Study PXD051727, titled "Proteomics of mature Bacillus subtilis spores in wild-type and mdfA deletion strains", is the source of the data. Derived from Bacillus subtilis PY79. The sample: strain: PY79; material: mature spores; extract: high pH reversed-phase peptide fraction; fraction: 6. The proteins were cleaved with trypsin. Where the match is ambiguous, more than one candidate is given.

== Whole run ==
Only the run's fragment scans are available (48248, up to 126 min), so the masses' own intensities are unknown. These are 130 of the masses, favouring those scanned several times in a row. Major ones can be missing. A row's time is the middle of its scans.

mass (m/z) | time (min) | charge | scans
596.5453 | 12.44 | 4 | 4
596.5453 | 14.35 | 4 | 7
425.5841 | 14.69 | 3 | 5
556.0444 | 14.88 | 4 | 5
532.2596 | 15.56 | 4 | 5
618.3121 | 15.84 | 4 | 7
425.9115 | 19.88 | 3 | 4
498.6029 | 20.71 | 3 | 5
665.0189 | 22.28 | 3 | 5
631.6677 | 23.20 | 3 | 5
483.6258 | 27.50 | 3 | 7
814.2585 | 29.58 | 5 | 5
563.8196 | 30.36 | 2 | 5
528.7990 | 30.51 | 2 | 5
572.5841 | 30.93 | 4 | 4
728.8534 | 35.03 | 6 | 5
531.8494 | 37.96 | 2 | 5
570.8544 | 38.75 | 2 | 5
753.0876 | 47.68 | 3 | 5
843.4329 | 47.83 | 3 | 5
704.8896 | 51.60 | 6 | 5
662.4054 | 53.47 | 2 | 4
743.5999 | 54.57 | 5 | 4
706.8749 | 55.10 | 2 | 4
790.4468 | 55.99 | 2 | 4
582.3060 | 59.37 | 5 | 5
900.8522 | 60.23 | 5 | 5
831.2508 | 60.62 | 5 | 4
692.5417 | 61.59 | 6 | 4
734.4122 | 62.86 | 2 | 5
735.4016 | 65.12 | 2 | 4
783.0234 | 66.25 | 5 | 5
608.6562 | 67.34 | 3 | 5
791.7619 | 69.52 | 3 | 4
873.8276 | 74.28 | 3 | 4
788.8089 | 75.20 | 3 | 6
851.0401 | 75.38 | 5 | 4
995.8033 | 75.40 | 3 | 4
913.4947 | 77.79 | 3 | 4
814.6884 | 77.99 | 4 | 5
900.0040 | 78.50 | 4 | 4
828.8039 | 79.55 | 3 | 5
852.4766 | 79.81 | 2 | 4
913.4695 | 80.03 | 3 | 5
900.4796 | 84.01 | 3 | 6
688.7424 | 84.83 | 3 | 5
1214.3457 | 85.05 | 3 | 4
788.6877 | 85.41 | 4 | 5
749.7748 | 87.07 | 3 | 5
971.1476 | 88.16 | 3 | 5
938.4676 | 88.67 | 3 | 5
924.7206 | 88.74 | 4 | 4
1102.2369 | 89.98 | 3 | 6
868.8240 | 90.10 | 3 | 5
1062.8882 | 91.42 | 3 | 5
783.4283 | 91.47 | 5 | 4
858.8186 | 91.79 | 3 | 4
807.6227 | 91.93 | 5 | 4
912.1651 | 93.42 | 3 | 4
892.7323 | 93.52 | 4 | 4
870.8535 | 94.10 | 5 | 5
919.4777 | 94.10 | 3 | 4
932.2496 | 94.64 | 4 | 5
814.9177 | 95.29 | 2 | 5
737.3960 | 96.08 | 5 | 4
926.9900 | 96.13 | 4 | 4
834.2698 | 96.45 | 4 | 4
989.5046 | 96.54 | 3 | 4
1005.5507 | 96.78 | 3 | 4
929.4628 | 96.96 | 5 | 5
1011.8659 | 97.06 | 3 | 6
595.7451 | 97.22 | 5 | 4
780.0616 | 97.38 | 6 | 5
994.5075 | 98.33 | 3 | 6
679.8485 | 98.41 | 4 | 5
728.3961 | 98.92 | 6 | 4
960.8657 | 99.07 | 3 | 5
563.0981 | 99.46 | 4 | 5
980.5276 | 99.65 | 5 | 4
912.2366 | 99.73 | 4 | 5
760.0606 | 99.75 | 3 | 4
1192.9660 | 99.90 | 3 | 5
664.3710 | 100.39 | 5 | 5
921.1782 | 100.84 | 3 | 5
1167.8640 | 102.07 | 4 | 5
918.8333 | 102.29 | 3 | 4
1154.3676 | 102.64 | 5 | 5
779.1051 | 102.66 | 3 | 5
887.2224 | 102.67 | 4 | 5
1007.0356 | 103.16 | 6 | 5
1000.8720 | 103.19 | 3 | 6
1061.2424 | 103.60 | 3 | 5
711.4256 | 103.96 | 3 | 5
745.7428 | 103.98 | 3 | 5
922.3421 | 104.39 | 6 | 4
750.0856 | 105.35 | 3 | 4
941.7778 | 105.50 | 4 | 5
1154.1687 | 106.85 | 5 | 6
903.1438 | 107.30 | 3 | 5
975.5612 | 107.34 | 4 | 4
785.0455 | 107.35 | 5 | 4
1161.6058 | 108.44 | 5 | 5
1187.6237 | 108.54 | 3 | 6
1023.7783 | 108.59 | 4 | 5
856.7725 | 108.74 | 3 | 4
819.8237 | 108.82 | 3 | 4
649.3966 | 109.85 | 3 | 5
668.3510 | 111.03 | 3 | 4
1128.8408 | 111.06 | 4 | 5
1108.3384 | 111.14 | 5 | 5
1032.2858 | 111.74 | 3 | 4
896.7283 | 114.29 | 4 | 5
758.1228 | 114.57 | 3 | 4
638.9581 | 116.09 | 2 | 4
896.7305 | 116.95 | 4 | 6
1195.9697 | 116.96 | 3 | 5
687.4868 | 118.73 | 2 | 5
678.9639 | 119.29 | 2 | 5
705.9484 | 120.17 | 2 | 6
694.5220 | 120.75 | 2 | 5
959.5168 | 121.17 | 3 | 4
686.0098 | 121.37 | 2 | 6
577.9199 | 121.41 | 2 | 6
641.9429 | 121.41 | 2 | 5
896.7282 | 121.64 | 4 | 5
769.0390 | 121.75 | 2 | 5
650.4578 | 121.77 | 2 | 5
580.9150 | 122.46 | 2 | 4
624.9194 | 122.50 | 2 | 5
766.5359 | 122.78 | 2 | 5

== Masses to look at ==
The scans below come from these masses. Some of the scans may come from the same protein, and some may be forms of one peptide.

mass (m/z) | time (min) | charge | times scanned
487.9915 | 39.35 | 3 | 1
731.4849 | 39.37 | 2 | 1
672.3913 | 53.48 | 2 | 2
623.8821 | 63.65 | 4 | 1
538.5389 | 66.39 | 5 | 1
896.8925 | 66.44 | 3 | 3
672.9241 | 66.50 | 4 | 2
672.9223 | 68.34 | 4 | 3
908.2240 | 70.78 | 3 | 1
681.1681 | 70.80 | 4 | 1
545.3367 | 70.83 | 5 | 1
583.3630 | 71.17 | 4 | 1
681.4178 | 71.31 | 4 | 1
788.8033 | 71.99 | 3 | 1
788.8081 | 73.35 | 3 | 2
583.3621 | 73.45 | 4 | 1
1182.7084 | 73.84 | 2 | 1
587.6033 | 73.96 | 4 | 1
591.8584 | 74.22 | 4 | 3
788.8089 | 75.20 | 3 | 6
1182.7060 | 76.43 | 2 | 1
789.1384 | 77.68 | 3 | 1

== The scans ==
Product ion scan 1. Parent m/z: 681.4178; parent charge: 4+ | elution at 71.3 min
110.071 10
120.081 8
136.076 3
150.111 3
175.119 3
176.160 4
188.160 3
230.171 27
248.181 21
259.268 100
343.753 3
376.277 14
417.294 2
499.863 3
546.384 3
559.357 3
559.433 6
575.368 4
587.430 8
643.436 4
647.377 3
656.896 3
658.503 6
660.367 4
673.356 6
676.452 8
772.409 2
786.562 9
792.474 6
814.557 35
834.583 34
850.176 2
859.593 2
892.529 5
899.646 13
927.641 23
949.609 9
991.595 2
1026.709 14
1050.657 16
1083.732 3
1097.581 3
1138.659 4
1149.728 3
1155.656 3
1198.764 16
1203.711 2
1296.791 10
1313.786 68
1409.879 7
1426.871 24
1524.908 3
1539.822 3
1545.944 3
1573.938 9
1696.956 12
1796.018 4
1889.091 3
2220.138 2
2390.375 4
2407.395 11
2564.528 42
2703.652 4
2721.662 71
Labelled peaks: 120.081 Imm-F; 230.171 cleaved tag; 343.753 b2^2+; 376.277 y1; 559.433 a1; 575.368 y6^2+; 587.430 b1; 658.503 a2; 786.562 a3; 814.557 b3; 834.583 y3; 899.646 a4; 927.641 b4; 949.609 y4; 1026.709 b5; 1050.657 y5; 1083.732 b6; 1149.728 y6; 1198.764 b7; 1296.791 y7; 1313.786 b8; 1409.879 y8; 1426.871 b9; 1524.908 y9; 1545.944 a10; 1573.938 b10; 1696.956 y11; 1796.018 y12; 1889.091 b13
What it could be: {"(tmt)-K(tmt)VQLVGDDLFVTN(deam)TK(tmt)K(tmt)": "near certain, 99%"}

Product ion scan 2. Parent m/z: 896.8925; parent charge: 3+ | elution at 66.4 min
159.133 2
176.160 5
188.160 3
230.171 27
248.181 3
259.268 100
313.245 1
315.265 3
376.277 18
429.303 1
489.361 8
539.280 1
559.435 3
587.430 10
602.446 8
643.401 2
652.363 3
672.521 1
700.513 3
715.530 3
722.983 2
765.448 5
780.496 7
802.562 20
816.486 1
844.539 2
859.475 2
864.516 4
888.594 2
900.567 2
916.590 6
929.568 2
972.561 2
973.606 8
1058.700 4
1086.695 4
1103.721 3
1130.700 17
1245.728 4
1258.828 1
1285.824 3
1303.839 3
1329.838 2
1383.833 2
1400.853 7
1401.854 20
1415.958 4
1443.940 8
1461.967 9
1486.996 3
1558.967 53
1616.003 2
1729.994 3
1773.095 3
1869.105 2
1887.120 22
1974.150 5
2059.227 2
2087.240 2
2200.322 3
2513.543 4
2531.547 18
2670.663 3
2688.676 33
Labelled peaks: 230.171 cleaved tag; 376.277 y1; 489.361 y2; 559.435 a1; 587.430 b1; 602.446 y3; 643.401 int GIK(tmt)N(deam); 672.521 a2; 700.513 b2; 715.530 y4; 802.562 y5; 888.594 a4; 900.567 y6-NH3; 916.590 b4; 973.606 b5; 1058.700 a6; 1086.695 b6; 1130.700 y9; 1245.728 y10; 1616.003 b9; 1773.095 y13; 1869.105 b12-H2O; 1887.120 b12; 1974.150 b13; 2087.240 b14; 2200.322 b15; 2688.676 parent
What it could be: {"(tmt)-K(tmt)LSEGIK(tmt)N(deam)GVGN(deam)SILIK(tmt)": "near certain, 99%"}

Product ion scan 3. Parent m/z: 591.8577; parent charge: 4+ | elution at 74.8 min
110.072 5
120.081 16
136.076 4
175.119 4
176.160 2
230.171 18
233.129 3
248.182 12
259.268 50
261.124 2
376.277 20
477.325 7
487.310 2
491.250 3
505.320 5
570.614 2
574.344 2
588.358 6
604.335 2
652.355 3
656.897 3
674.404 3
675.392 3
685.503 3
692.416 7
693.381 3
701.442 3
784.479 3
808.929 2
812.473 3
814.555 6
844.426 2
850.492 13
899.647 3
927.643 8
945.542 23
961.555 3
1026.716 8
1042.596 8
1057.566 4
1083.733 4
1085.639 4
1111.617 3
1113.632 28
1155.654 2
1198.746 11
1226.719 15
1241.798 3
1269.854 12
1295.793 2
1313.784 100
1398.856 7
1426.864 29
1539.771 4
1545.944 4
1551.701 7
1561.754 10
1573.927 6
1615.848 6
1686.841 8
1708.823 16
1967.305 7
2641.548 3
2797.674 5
Relative to scan 1, this peptide measures about 358.24 Da lighter. The peaks in common include scan 1's b4, b5, b6, b7, b8, b9, b10 and y1. Shifted by that mass: scan 1's y5 to 692.416 (y4 here).
Labelled peaks: 120.081 Imm-F; 230.171 cleaved tag; 376.277 y1; 477.325 y2; 574.344 y3-NH3; 674.404 y4-H2O; 675.392 y4-NH3; 692.416 y4; 814.555 b3; 899.647 a4; 927.643 b4; 1026.716 b5; 1083.733 b6; 1198.746 b7; 1313.784 b8; 1426.864 b9; 1545.944 a10; 1573.927 b10
What it could be: {"(tmt)-K(tmt)VQLVGDDLFVTNTK(tmt)": "near certain, 99%"}

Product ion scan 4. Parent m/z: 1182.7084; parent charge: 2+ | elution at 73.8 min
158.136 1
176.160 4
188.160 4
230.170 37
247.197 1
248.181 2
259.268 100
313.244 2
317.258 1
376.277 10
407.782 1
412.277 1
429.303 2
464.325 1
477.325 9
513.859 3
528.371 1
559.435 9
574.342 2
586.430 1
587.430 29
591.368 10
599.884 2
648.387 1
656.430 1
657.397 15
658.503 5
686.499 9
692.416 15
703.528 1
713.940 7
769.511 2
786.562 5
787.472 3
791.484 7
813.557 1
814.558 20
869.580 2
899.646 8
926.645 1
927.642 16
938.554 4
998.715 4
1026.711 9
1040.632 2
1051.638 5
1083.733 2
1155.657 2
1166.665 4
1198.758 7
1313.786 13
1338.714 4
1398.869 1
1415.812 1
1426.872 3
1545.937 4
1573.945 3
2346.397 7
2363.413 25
Same neutral mass as scan 3, in a different charge state. The peaks in common include scan 3's b6, b7, b8, b9, b10, y1, y2 and y4.
Labelled peaks: 230.170 cleaved tag; 376.277 y1; 477.325 y2; 559.435 a1; 574.342 y3-NH3; 587.430 b1; 591.368 y3; 599.884 b7^2+; 648.387 b8-H2O^2+; 657.397 b8^2+; 658.503 a2; 686.499 b2; 692.416 y4; 713.940 b9^2+; 786.562 a3; 787.472 b10^2+; 791.484 y5; 814.558 b3; 899.646 a4; 927.642 b4; 938.554 y6; 998.715 a5; 1026.711 b5; 1051.638 y7; 1083.733 b6; 1166.665 y8; 1198.758 b7; 1313.786 b8; 1338.714 y10; 1398.869 a9; 1426.872 b9; 1545.937 a10; 1573.945 b10
What it could be: {"(tmt)-K(tmt)VQLVGDDLFVTNTK(tmt)": "near certain, 99%"}

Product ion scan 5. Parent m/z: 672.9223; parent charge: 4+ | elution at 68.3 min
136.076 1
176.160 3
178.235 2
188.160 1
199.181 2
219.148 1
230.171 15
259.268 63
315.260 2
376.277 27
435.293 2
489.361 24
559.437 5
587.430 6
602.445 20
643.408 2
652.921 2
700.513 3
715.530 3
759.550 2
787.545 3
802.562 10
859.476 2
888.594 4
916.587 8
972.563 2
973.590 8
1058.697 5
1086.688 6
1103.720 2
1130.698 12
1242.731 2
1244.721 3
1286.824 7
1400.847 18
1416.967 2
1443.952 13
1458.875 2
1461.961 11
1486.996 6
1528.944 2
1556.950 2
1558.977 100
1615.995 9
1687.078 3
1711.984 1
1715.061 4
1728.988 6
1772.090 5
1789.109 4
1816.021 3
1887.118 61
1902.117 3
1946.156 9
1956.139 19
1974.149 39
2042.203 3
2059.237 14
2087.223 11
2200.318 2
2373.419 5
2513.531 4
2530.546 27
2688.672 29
Same neutral mass as scan 2, at another charge, but 2 min later. Shared peaks include scan 2's b14, b15, y1, y2, y3, y4, y5 and y9.
Labelled peaks: 230.171 cleaved tag; 376.277 y1; 489.361 y2; 559.437 a1; 587.430 b1; 602.445 y3; 700.513 b2; 715.530 y4; 759.550 a3; 787.545 b3; 802.562 y5; 888.594 a4; 916.587 b4; 1058.697 a6; 1086.688 b6; 1130.698 y9; 1443.952 b7; 1558.977 b8; 1615.995 b9; 1687.078 a10; 1715.061 b10; 1772.090 b11; 1887.118 b12; 1902.117 y14; 1946.156 a13; 1956.139 b13-H2O; 1974.149 b13; 2059.237 a14; 2087.223 b14; 2200.318 b15; 2688.672 parent
What it could be: {"(tmt)-K(tmt)LSEGIK(tmt)N(deam)GVGN(deam)SILIK(tmt)": "near certain, 99%"}

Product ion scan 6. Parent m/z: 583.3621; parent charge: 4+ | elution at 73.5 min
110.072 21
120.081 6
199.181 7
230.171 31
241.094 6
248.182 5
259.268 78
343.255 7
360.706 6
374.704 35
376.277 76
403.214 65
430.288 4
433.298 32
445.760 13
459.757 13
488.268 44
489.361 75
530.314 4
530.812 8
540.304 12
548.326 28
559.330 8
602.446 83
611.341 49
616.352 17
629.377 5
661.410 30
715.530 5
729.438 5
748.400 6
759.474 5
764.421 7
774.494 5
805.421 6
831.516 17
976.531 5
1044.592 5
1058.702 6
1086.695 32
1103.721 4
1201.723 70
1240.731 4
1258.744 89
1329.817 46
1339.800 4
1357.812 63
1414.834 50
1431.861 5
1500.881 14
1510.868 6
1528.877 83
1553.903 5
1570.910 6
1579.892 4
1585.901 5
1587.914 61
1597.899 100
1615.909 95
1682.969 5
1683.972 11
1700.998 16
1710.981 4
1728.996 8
Against scan 2, the neutral mass is about 358.24 Da lighter. Shared peaks include scan 2's y1, y2, y3 and y4. Shifted by that mass: scan 2's b12 to 1528.877 (b11 here), b13 to 1615.909 (b12 here), b14 to 1728.996 (b13 here).
Labelled peaks: 230.171 cleaved tag; 343.255 b1; 376.277 y1; 430.288 b2; 489.361 y2; 530.314 int K(tmt)N(deam)G; 559.330 b3; 602.446 y3; 616.352 b4; 715.530 y4; 729.438 b5; 1058.702 a6; 1086.695 b6; 1201.723 b7; 1240.731 b8-H2O; 1258.744 b8; 1329.817 a9; 1339.800 b9-H2O; 1357.812 b9; 1414.834 b10; 1500.881 a11; 1510.868 b11-H2O; 1528.877 b11; 1587.914 a12; 1597.899 b12-H2O; 1615.909 b12; 1700.998 a13; 1710.981 b13-H2O; 1728.996 b13
What it could be: {"(tmt)-LSEGIK(tmt)N(deam)GVGNSILIK(tmt)": "near certain, 98%"}

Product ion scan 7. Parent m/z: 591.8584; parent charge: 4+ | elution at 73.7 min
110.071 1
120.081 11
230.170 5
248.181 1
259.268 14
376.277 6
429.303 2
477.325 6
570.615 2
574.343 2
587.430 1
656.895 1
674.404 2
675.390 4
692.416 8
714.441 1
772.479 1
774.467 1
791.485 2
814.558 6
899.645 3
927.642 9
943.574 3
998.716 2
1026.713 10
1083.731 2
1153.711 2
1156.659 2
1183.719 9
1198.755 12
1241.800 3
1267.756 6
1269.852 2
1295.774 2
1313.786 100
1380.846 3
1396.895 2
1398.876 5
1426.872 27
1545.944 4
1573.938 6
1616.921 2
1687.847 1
The same neutral mass as scan 4, at another charge and at about the same time. Shared peaks include that scan's b7, b8, b9, b10, y1, y2, y4 and y5.
Labelled peaks: 120.081 Imm-F; 230.170 cleaved tag; 376.277 y1; 477.325 y2; 574.343 y3-NH3; 587.430 b1; 674.404 y4-H2O; 675.390 y4-NH3; 692.416 y4; 791.485 y5; 814.558 b3; 899.645 a4; 927.642 b4; 998.716 a5; 1026.713 b5; 1083.731 b6; 1198.755 b7; 1295.774 b8-H2O; 1313.786 b8; 1398.876 a9; 1426.872 b9; 1545.944 a10; 1573.938 b10
What it could be: {"(tmt)-K(tmt)VQLVGDDLFVTNTK(tmt)": "near certain, 99%"}

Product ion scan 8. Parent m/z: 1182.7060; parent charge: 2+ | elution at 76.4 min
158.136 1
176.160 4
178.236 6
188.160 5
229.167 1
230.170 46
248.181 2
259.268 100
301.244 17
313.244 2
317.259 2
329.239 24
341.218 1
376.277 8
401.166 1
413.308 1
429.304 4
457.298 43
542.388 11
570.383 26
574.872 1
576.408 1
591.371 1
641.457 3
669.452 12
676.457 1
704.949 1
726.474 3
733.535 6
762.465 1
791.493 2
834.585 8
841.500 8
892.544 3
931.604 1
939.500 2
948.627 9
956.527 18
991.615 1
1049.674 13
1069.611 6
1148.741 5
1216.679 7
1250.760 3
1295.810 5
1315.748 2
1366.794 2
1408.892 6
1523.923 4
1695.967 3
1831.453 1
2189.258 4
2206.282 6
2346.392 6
Labelled peaks: 230.170 cleaved tag; 301.244 a1; 329.239 b1; 341.218 int QLV; 376.277 y1; 401.166 int GDDL; 429.304 a2; 457.298 b2; 542.388 a3; 570.383 b3; 641.457 a4; 669.452 b4; 704.949 y8^2+; 726.474 b5; 733.535 y2; 762.465 y9^2+; 834.585 y3; 841.500 b6; 931.604 y4-NH3; 939.500 b7-NH3; 948.627 y4; 956.527 b7; 1049.674 y5; 1069.611 b8; 1148.741 y6; 1216.679 b9; 1295.810 y7; 1315.748 b10; 1408.892 y8; 1523.923 y9; 1695.967 y11
What it could be: {"(tmt)-VQLVGDDLFVTNTK(tmt)K(tmt)": "near certain, 99%"}

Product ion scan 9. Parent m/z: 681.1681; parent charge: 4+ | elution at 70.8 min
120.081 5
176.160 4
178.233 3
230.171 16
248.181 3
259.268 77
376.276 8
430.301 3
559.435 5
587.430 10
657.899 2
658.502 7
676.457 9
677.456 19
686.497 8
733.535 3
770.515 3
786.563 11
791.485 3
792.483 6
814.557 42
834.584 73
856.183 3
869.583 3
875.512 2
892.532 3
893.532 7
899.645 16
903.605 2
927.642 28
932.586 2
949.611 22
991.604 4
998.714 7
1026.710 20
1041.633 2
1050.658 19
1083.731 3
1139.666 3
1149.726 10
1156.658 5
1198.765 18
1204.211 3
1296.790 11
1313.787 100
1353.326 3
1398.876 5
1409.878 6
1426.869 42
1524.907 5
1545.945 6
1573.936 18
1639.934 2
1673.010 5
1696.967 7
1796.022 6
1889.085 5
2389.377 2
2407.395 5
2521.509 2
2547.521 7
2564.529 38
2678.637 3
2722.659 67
Relative to scan 1, the neutral mass is about 1.00 Da lighter. Shared peaks include scan 1's b5, b6, b7, b8, b9, b10, y1 and y3.
Labelled peaks: 120.081 Imm-F; 230.171 cleaved tag; 376.276 y1; 559.435 a1; 587.430 b1; 658.502 a2; 686.497 b2; 733.535 y2; 786.563 a3; 814.557 b3; 834.584 y3; 899.645 a4; 927.642 b4; 998.714 a5; 1026.710 b5; 1083.731 b6; 1198.765 b7; 1313.787 b8; 1398.876 a9; 1426.869 b9; 1545.945 a10; 1573.936 b10; 1673.010 b11
What it could be: {"(tmt)-K(tmt)VQLVGDDLFVTNTK(tmt)K(tmt)": "very likely, 90%"}

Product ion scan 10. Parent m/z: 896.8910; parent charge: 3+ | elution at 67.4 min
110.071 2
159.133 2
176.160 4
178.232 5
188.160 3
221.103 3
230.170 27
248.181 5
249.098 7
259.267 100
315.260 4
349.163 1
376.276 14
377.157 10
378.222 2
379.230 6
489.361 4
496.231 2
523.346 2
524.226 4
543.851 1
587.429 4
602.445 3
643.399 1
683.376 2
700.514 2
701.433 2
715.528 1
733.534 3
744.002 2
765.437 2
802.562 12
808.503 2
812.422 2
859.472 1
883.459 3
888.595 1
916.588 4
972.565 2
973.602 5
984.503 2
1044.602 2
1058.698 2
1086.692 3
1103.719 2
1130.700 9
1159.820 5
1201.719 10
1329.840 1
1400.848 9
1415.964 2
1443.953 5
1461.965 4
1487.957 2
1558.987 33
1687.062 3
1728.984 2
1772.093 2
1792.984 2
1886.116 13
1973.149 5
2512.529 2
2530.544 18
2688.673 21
Same precursor as scan 2. The peaks in common include that scan's b5, b6, y1, y2, y3, y4, y5 and y9.
Labelled peaks: 230.170 cleaved tag; 376.276 y1; 489.361 y2; 543.851 b6^2+; 587.429 b1; 602.445 y3; 643.399 int GIK(tmt)N(deam); 700.514 b2; 715.528 y4; 802.562 y5; 808.503 b9^2+; 888.595 a4; 916.588 b4; 973.602 b5; 1058.698 a6; 1086.692 b6; 1130.700 y9; 1415.964 a7; 1443.953 b7; 1558.987 b8; 1772.093 b11; 2688.673 parent
What it could be: {"(tmt)-K(tmt)LSEGIK(tmt)N(deam)GVGN(deam)SILIK(tmt)": "near certain, 99%"}

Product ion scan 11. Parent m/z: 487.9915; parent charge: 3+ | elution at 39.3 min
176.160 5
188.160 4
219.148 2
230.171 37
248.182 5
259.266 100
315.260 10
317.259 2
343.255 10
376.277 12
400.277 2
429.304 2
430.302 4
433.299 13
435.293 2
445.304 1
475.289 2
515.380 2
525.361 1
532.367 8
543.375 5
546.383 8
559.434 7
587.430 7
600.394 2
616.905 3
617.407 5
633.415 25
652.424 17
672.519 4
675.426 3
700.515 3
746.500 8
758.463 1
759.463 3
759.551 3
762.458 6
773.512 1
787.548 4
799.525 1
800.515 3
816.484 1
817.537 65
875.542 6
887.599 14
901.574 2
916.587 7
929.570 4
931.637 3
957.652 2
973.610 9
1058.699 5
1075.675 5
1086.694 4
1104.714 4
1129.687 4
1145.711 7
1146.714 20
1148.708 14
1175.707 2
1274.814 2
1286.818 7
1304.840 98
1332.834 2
Compared with scan 10, this peptide measures about 1226.70 Da lighter. Shared peaks include that scan's b1, b2, b4, b5, b6 and y1.
Labelled peaks: 230.171 cleaved tag; 376.277 y1; 546.383 y3; 559.434 a1; 587.430 b1; 672.519 a2; 675.426 y4; 700.515 b2; 759.551 a3; 762.458 y5; 787.548 b3; 875.542 y6; 916.587 b4; 973.610 b5; 1058.699 a6; 1086.694 b6
What it could be: {"(tmt)-K(tmt)LSEGIK(tmt)": "very likely, 90%"}

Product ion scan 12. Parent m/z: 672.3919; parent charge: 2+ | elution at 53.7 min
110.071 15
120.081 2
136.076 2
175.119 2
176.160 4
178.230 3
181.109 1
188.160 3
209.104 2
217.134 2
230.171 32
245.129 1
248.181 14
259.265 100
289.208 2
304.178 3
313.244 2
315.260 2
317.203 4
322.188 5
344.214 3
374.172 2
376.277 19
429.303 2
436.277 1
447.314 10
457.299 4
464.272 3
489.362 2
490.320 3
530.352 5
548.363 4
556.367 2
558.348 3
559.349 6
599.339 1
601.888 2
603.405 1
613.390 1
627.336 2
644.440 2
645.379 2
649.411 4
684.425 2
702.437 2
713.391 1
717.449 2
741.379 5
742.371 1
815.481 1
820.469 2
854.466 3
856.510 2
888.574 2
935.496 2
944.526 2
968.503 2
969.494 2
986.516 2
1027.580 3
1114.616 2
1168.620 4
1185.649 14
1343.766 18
Labelled peaks: 120.081 Imm-F; 136.076 Imm-Y; 230.171 cleaved tag; 289.208 a1; 317.203 b1; 376.277 y1; 436.277 a2; 464.272 b2; 490.320 y2; 599.339 a3; 603.405 y3; 627.336 b3; 717.449 y4; 741.379 b4; 854.466 b5; 968.503 b6; 1027.580 y6
What it could be: {"(tmt)-SFYNLNK(tmt)": "near certain, 99%"}

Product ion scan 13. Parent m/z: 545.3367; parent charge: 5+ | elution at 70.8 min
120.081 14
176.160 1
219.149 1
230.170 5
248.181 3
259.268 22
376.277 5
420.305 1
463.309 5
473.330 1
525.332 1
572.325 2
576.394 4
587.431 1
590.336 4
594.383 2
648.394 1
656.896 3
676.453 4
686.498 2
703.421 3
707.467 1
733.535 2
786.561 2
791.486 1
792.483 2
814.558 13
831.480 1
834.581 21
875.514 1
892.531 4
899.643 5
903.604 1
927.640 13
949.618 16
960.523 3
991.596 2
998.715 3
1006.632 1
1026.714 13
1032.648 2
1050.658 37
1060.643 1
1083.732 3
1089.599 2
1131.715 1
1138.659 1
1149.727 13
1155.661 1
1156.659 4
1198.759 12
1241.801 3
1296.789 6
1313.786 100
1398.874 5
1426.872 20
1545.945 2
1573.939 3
The same neutral mass as scan 1, in a different charge state and at about the same time. The peaks in common include scan 1's b9, b10, y1, y3, y4, y5, y6 and y7.
Labelled peaks: 120.081 Imm-F; 230.170 cleaved tag; 376.277 y1; 587.431 b1; 648.394 b8-H2O^2+; 686.498 b2; 733.535 y2; 786.561 a3; 814.558 b3; 834.581 y3; 899.643 a4; 927.640 b4; 949.618 y4; 998.715 a5; 1026.714 b5; 1032.648 y5-H2O; 1050.658 y5; 1083.732 b6; 1131.715 y6-H2O; 1149.727 y6; 1198.759 b7; 1296.789 y7; 1313.786 b8; 1398.874 a9; 1426.872 b9; 1545.945 a10; 1573.939 b10
What it could be: {"(tmt)-K(tmt)VQLVGDDLFVTN(deam)TK(tmt)K(tmt)": "near certain, 99%"}

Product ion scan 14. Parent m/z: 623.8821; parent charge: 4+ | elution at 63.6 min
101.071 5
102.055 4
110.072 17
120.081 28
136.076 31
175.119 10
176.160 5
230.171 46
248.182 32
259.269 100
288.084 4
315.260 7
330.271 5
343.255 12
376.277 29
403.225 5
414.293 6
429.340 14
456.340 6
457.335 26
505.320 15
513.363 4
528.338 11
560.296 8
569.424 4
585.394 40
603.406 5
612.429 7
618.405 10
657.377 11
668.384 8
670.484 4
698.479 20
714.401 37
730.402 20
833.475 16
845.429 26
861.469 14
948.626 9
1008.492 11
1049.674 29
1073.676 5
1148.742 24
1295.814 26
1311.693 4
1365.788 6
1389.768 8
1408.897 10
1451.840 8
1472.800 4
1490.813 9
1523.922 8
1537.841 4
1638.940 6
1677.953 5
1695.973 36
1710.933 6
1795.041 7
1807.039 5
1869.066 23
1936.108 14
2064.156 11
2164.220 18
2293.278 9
Against scan 8, the neutral mass is about 128.10 Da heavier. Shared peaks include scan 8's y1, y4, y5, y6, y7, y8, y9 and y11. Shifted by that mass: scan 8's b1 to 457.335 (b2 here), b2 to 585.394 (b3 here), b3 to 698.479 (b4 here).
Labelled peaks: 101.071 Imm-Q; 120.081 Imm-F; 230.171 cleaved tag; 288.084 int GDD; 330.271 a1; 376.277 y1; 429.340 a2; 457.335 b2; 585.394 b3; 670.484 a4; 698.479 b4; 948.626 y4; 1049.674 y5; 1148.742 y6; 1295.814 y7; 1408.897 y8; 1523.922 y9; 1638.940 y10; 1677.953 y11-H2O; 1695.973 y11; 1795.041 y12
What it could be: {"K(tmt)VQLVGDDLFVTNTK(tmt)K(tmt)": "very likely, 85%", "(tmt)-KVQLVGDDLFVTNTK(tmt)K(tmt)": "long shot, 10%"}
The site of the modification is ambiguous.

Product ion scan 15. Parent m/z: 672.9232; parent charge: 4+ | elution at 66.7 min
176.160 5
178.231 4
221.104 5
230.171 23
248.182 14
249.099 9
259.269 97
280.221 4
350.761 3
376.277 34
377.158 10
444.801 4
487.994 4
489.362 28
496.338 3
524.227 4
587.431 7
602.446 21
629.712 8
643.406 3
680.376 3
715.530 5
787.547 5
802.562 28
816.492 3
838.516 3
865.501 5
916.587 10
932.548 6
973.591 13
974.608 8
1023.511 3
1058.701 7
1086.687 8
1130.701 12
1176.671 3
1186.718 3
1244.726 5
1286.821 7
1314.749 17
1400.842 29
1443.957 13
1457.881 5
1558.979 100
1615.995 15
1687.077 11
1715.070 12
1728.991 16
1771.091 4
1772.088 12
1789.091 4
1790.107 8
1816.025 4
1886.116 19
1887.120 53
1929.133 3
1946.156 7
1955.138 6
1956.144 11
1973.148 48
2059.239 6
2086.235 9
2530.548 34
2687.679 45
The same precursor as scan 5, but 2 min earlier. Recurring here: that scan's b11, b12, y1, y2, y3, y4, y5 and y9.
Labelled peaks: 230.171 cleaved tag; 350.761 b2^2+; 376.277 y1; 489.362 y2; 587.431 b1; 602.446 y3; 629.712 b12^3+; 715.530 y4; 787.547 b3; 802.562 y5; 916.587 b4; 974.608 y7; 1058.701 a6; 1086.687 b6; 1130.701 y9; 1443.957 b7; 1558.979 b8; 1615.995 b9; 1687.077 a10; 1715.070 b10; 1772.088 b11; 1887.120 b12; 1956.144 b13-H2O
What it could be: {"(tmt)-K(tmt)LSEGIK(tmt)N(deam)GVGN(deam)SILIK(tmt)": "near certain, 99%"}

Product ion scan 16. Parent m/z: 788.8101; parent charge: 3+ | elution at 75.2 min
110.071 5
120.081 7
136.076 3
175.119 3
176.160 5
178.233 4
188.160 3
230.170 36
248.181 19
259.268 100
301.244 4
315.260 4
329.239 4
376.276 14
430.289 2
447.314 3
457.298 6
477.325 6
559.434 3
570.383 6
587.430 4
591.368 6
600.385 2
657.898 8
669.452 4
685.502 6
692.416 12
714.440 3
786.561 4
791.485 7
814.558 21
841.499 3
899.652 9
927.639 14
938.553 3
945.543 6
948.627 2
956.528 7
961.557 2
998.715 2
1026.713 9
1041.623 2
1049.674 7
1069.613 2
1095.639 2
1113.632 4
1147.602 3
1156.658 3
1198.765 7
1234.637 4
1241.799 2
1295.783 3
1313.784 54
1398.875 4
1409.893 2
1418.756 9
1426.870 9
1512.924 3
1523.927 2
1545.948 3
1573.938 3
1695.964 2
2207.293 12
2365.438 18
Same neutral mass as scan 7, in a different charge state. Shared peaks include scan 7's b7, b8, b9, b10, y1, y2, y4 and y5.
Labelled peaks: 120.081 Imm-F; 230.170 cleaved tag; 376.276 y1; 477.325 y2; 559.434 a1; 587.430 b1; 591.368 y3; 692.416 y4; 786.561 a3; 791.485 y5; 814.558 b3; 899.652 a4; 927.639 b4; 938.553 y6; 998.715 a5; 1026.713 b5; 1198.765 b7; 1295.783 b8-H2O; 1313.784 b8; 1398.875 a9; 1426.870 b9; 1545.948 a10; 1573.938 b10
What it could be: {"(tmt)-K(tmt)VQLVGDDLFVTNTK(tmt)": "very likely, 90%"}

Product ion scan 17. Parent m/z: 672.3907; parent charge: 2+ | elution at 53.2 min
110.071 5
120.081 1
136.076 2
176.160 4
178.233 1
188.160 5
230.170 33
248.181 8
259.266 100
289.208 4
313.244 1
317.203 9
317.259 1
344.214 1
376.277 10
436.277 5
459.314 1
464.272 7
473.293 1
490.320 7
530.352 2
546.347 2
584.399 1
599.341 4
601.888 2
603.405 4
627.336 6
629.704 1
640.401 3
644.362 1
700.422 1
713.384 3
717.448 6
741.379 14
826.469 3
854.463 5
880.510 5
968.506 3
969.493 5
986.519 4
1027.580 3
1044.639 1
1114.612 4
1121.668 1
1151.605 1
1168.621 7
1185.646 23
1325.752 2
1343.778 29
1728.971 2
The same precursor as scan 12. Shared peaks include scan 12's b4, b5, b6, y1, y2, y3, y4 and y6.
Labelled peaks: 120.081 Imm-F; 136.076 Imm-Y; 230.170 cleaved tag; 289.208 a1; 317.203 b1; 376.277 y1; 436.277 a2; 464.272 b2; 473.293 y2-NH3; 490.320 y2; 599.341 a3; 603.405 y3; 627.336 b3; 700.422 y4-NH3; 713.384 a4; 717.448 y4; 741.379 b4; 826.469 a5; 854.463 b5; 880.510 y5; 968.506 b6; 1027.580 y6; 1343.778 parent
What it could be: {"(tmt)-SFYNLNK(tmt)": "near certain, 99%"}

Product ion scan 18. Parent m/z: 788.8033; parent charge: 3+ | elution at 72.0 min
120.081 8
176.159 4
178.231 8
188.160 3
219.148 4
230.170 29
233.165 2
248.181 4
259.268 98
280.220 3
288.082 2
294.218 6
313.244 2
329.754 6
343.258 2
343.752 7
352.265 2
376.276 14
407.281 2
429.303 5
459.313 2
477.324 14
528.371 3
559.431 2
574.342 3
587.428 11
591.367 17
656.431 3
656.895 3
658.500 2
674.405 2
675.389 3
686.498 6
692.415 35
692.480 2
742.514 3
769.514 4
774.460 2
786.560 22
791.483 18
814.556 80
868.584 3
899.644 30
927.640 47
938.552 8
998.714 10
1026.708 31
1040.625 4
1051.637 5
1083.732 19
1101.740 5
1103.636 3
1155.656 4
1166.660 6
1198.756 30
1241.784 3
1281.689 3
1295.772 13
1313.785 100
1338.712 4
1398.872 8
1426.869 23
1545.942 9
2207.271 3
Same neutral mass as scan 3, at another charge, but 3 min earlier. Shared peaks include that scan's b5, b6, b7, b8, b9, y1, y2 and y4.
Labelled peaks: 120.081 Imm-F; 230.170 cleaved tag; 288.082 int GDD; 294.218 b1^2+; 343.752 b2^2+; 376.276 y1; 459.313 y2-H2O; 477.324 y2; 559.431 a1; 574.342 y3-NH3; 587.428 b1; 591.367 y3; 658.500 a2; 674.405 y4-H2O; 675.389 y4-NH3; 686.498 b2; 692.415 y4; 774.460 y5-NH3; 786.560 a3; 791.483 y5; 814.556 b3; 899.644 a4; 927.640 b4; 938.552 y6; 998.714 a5; 1026.708 b5; 1051.637 y7; 1083.732 b6; 1166.660 y8; 1198.756 b7; 1281.689 y9; 1295.772 b8-H2O; 1313.785 b8; 1338.712 y10; 1398.872 a9; 1426.869 b9
What it could be: {"(tmt)-K(tmt)VQLVGDDLFVTNTK(tmt)": "very likely, 90%"}

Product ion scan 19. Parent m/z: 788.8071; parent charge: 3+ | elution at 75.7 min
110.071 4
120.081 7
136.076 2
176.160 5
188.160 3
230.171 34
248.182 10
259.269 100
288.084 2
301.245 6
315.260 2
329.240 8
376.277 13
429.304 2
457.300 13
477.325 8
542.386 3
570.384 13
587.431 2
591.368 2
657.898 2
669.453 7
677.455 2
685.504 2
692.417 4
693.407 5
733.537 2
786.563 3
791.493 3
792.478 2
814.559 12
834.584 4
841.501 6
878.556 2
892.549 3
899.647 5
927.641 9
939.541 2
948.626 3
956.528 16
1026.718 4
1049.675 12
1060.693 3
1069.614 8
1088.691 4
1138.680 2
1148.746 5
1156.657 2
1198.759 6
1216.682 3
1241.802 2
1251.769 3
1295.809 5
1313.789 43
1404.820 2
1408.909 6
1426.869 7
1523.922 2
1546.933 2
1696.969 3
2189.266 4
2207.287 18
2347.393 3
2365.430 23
Same neutral mass as scan 8, at another charge. Shared peaks include that scan's y2, y3, y4, y5, y6, y7, y8 and y9.
Labelled peaks: 120.081 Imm-F; 230.171 cleaved tag; 288.084 int GDD; 301.245 a1; 329.240 b1; 376.277 y1; 429.304 a2; 457.300 b2; 542.386 a3; 570.384 b3; 669.453 b4; 733.537 y2; 834.584 y3; 841.501 b6; 948.626 y4; 956.528 b7; 1049.675 y5; 1069.614 b8; 1148.746 y6; 1216.682 b9; 1295.809 y7; 1408.909 y8; 1523.922 y9
What it could be: {"(tmt)-VQLVGDDLFVTNTK(tmt)K(tmt)": "near certain, 99%"}

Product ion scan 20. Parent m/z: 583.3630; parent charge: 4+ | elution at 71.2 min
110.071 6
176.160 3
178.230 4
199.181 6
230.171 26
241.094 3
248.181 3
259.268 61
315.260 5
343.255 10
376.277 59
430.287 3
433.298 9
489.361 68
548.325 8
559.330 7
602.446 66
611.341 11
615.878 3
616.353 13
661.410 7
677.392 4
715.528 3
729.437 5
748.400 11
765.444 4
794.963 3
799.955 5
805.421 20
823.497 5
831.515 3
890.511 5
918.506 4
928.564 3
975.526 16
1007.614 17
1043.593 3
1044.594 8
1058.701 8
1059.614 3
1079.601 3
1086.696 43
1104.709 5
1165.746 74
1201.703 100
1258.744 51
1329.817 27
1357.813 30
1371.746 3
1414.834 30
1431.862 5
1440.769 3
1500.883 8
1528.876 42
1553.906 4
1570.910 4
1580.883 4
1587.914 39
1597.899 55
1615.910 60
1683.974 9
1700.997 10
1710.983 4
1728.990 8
Same precursor as scan 6, but 2 min earlier. The peaks in common include scan 6's b10, b11, b12, b13, y1, y2, y3 and y4.
Labelled peaks: 230.171 cleaved tag; 315.260 a1; 343.255 b1; 376.277 y1; 430.287 b2; 489.361 y2; 559.330 b3; 602.446 y3; 616.353 b4; 715.528 y4; 729.437 b5; 1058.701 a6; 1086.696 b6; 1258.744 b8; 1329.817 a9; 1357.813 b9; 1414.834 b10; 1500.883 a11; 1528.876 b11; 1587.914 a12; 1597.899 b12-H2O; 1615.910 b12; 1700.997 a13; 1710.983 b13-H2O; 1728.990 b13
What it could be: {"(tmt)-LSEGIK(tmt)N(deam)GVGNSILIK(tmt)": "very likely, 95%"}

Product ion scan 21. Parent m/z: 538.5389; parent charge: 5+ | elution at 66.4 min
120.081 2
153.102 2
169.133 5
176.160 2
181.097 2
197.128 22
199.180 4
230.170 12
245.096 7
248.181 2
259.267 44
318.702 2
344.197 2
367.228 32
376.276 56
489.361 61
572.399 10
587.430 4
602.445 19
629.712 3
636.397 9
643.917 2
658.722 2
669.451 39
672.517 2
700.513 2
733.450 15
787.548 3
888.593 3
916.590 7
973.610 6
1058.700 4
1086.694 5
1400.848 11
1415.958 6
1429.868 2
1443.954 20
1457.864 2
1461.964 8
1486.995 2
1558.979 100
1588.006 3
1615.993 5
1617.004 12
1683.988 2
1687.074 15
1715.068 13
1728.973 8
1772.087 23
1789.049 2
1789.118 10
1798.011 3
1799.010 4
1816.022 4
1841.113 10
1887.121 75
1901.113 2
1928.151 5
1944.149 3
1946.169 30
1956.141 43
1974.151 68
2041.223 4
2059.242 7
Same neutral mass as scan 5, in a different charge state, but 2 min earlier. Recurring here: scan 5's b9, b10, b11, b12, b13, y1, y2 and y3.
Labelled peaks: 230.170 cleaved tag; 376.276 y1; 489.361 y2; 587.430 b1; 602.445 y3; 629.712 b12^3+; 658.722 b13^3+; 672.517 a2; 700.513 b2; 787.548 b3; 888.593 a4; 916.590 b4; 973.610 b5; 1058.700 a6; 1086.694 b6; 1415.958 a7; 1443.954 b7; 1558.979 b8; 1588.006 a9; 1615.993 b9; 1687.074 a10; 1715.068 b10; 1772.087 b11; 1887.121 b12; 1956.141 b13-H2O; 1974.151 b13
What it could be: {"(tmt)-K(tmt)LSEGIK(tmt)N(deam)GVGN(deam)SILIK(tmt)": "very likely, 95%"}

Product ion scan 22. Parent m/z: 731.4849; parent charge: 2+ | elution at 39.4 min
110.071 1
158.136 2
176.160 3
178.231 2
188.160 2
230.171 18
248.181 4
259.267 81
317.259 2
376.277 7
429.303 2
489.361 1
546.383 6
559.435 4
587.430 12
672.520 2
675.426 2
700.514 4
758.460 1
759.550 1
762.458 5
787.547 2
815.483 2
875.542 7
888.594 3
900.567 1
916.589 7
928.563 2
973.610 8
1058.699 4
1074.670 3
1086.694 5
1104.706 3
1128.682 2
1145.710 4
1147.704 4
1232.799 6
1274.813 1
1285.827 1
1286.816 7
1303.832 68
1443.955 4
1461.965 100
The same neutral mass as scan 11, in a different charge state and at about the same time. Shared peaks include that scan's b4, b5, b6, y1, y3, y4, y5 and y6.
Labelled peaks: 230.171 cleaved tag; 376.277 y1; 489.361 y2; 546.383 y3; 559.435 a1; 587.430 b1; 672.520 a2; 675.426 y4; 700.514 b2; 759.550 a3; 762.458 y5; 787.547 b3; 875.542 y6; 888.594 a4; 916.589 b4; 973.610 b5; 1058.699 a6; 1086.694 b6; 1461.965 parent
What it could be: {"(tmt)-K(tmt)LSEGIK(tmt)": "near certain, 99%"}

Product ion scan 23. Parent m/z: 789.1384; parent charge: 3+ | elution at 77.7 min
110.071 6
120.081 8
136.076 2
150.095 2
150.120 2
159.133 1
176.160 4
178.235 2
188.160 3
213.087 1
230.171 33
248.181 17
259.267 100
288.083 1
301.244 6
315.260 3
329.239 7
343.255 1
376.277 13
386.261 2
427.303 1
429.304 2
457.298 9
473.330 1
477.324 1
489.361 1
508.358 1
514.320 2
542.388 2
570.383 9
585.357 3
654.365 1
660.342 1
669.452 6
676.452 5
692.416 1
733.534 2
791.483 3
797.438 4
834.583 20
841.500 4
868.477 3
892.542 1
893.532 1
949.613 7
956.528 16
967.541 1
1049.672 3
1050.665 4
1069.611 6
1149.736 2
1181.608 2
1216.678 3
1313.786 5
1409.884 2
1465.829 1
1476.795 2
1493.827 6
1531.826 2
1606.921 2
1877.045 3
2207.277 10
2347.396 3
Relative to scan 19, this peptide measures about 0.99 Da heavier. The peaks in common include that scan's b4, b6, b7, b8, b9, y1, y2 and y3. Moved by the same mass: that scan's y4 to 949.613, y5 to 1050.665, y6 to 1149.736, y8 to 1409.884.
Labelled peaks: 120.081 Imm-F; 230.171 cleaved tag; 288.083 int GDD; 301.244 a1; 329.239 b1; 376.277 y1; 429.304 a2; 457.298 b2; 542.388 a3; 570.383 b3; 669.452 b4; 733.534 y2; 834.583 y3; 841.500 b6; 949.613 y4; 956.528 b7; 1050.665 y5; 1069.611 b8; 1149.736 y6; 1216.678 b9; 1409.884 y8; 1531.826 b12
What it could be: {"(tmt)-VQLVGDDLFVTN(deam)TK(tmt)K(tmt)": "near certain, 99%"}

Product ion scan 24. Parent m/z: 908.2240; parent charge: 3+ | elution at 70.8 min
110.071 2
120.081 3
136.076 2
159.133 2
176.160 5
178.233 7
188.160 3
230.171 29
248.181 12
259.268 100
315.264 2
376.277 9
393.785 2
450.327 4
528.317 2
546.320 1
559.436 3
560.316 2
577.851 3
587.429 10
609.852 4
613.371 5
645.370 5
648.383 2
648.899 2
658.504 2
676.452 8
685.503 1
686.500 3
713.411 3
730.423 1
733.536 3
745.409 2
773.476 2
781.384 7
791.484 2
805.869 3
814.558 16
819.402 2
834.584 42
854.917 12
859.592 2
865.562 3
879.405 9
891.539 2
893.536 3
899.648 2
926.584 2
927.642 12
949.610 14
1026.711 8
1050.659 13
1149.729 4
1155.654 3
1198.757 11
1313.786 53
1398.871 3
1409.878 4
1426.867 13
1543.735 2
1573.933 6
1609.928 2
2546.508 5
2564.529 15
The same neutral mass as scan 13, at another charge and at about the same time. The peaks in common include scan 13's b9, b10, y1, y2, y3, y4, y5 and y6.
Labelled peaks: 120.081 Imm-F; 230.171 cleaved tag; 376.277 y1; 559.436 a1; 587.429 b1; 648.899 y7^2+; 658.504 a2; 686.500 b2; 733.536 y2; 814.558 b3; 834.584 y3; 899.648 a4; 927.642 b4; 949.610 y4; 1026.711 b5; 1050.659 y5; 1149.729 y6; 1198.757 b7; 1313.786 b8; 1398.871 a9; 1409.878 y8; 1426.867 b9; 1573.933 b10
What it could be: {"(tmt)-K(tmt)VQLVGDDLFVTN(deam)TK(tmt)K(tmt)": "near certain, 99%"}

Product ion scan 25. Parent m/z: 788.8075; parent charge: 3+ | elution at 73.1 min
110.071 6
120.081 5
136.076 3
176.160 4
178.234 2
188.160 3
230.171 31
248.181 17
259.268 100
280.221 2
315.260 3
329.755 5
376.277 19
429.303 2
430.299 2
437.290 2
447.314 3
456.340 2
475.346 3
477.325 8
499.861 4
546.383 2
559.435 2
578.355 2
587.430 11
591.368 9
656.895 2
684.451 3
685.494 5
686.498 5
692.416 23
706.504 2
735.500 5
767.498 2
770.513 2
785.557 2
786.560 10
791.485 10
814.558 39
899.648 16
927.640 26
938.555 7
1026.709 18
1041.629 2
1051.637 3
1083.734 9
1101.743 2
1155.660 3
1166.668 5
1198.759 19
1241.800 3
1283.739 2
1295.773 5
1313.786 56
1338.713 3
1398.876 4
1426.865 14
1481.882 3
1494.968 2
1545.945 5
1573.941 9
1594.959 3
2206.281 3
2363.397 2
The same neutral mass as scan 3, in a different charge state, but 2 min earlier. Recurring here: that scan's b6, b7, b8, b9, b10, y1, y2 and y4.
Labelled peaks: 120.081 Imm-F; 230.171 cleaved tag; 376.277 y1; 477.325 y2; 559.435 a1; 587.430 b1; 591.368 y3; 686.498 b2; 692.416 y4; 786.560 a3; 791.485 y5; 814.558 b3; 899.648 a4; 927.640 b4; 938.555 y6; 1026.709 b5; 1051.637 y7; 1083.734 b6; 1166.668 y8; 1198.759 b7; 1295.773 b8-H2O; 1313.786 b8; 1338.713 y10; 1398.876 a9; 1426.865 b9; 1545.945 a10; 1573.941 b10
What it could be: {"(tmt)-K(tmt)VQLVGDDLFVTNTK(tmt)": "near certain, 99%"}

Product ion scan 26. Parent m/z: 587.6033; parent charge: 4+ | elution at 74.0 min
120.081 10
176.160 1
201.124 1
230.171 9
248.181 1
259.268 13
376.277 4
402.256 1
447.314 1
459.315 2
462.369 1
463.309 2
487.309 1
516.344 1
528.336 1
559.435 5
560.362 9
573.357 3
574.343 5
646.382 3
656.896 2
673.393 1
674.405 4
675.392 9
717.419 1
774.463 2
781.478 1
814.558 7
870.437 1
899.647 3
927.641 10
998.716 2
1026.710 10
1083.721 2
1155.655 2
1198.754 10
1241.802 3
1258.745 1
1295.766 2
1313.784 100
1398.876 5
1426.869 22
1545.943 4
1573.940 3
Compared with scan 18, the neutral mass is about 17.00 Da lighter. The peaks in common include scan 18's b3, b4, b5, b6, b7, b8, b9 and y1. Shifted by that mass: that scan's y5 to 774.463.
Labelled peaks: 120.081 Imm-F; 201.124 int VT; 230.171 cleaved tag; 376.277 y1; 459.315 y2-H2O; 559.435 a1; 574.343 y3; 675.392 y4; 774.463 y5; 814.558 b3; 899.647 a4; 927.641 b4; 998.716 a5; 1026.710 b5; 1083.721 b6; 1198.754 b7; 1295.766 b8-H2O; 1313.784 b8; 1398.876 a9; 1426.869 b9; 1545.943 a10; 1573.940 b10
What it could be: {"(tmt)-K(tmt)VQLVGDDLFVTN(-nh3)TK(tmt)": "likely, 70%", "anything else": "long shot, 30%"}

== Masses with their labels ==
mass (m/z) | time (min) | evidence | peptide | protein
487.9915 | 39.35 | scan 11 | (tmt)-K(tmt)LSEGIK(tmt) | eno
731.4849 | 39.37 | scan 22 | (tmt)-K(tmt)LSEGIK(tmt) | eno
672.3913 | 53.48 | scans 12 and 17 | (tmt)-SFYNLNK(tmt) | eno
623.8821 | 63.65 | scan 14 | K(tmt)VQLVGDDLFVTNTK(tmt)K(tmt) (site uncertain) | eno
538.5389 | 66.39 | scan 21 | (tmt)-K(tmt)LSEGIK(tmt)N(deam)GVGN(deam)SILIK(tmt) | eno
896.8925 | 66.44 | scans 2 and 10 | (tmt)-K(tmt)LSEGIK(tmt)N(deam)GVGN(deam)SILIK(tmt) | eno
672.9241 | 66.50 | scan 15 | (tmt)-K(tmt)LSEGIK(tmt)N(deam)GVGN(deam)SILIK(tmt) | eno
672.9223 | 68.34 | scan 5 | (tmt)-K(tmt)LSEGIK(tmt)N(deam)GVGN(deam)SILIK(tmt) | eno
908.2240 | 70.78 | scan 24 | (tmt)-K(tmt)VQLVGDDLFVTN(deam)TK(tmt)K(tmt) | eno
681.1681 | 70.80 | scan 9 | (tmt)-K(tmt)VQLVGDDLFVTNTK(tmt)K(tmt) | eno
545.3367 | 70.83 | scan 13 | (tmt)-K(tmt)VQLVGDDLFVTN(deam)TK(tmt)K(tmt) | eno
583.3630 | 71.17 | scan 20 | (tmt)-LSEGIK(tmt)N(deam)GVGNSILIK(tmt) | eno
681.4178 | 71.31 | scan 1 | (tmt)-K(tmt)VQLVGDDLFVTN(deam)TK(tmt)K(tmt) | eno
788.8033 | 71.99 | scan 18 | (tmt)-K(tmt)VQLVGDDLFVTNTK(tmt) | eno
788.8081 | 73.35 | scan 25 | (tmt)-K(tmt)VQLVGDDLFVTNTK(tmt) | eno
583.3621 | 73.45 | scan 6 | (tmt)-LSEGIK(tmt)N(deam)GVGNSILIK(tmt) | eno
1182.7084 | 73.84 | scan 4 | (tmt)-K(tmt)VQLVGDDLFVTNTK(tmt) | eno
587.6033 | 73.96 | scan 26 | (tmt)-K(tmt)VQLVGDDLFVTN(-nh3)TK(tmt) (uncertain) | eno, if the peptide is right
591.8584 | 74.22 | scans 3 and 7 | (tmt)-K(tmt)VQLVGDDLFVTNTK(tmt) | eno
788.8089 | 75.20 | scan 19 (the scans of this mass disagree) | (tmt)-VQLVGDDLFVTNTK(tmt)K(tmt) | eno
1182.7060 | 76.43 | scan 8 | (tmt)-VQLVGDDLFVTNTK(tmt)K(tmt) | eno
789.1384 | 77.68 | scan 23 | (tmt)-VQLVGDDLFVTN(deam)TK(tmt)K(tmt) | eno

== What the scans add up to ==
- Scans 1, 2, 3, 4, 5, 6, 7, 8, 9, 10, 11, 12, 13, 14, 15, 16, 17, 18, 19, 20, 21, 22, 23, 24 and 25: 7 peptides of Enolase (eno, P37869). These scans cover residues 308-339 and 424-430 of its 430 residues. Scan 26 may belong here too.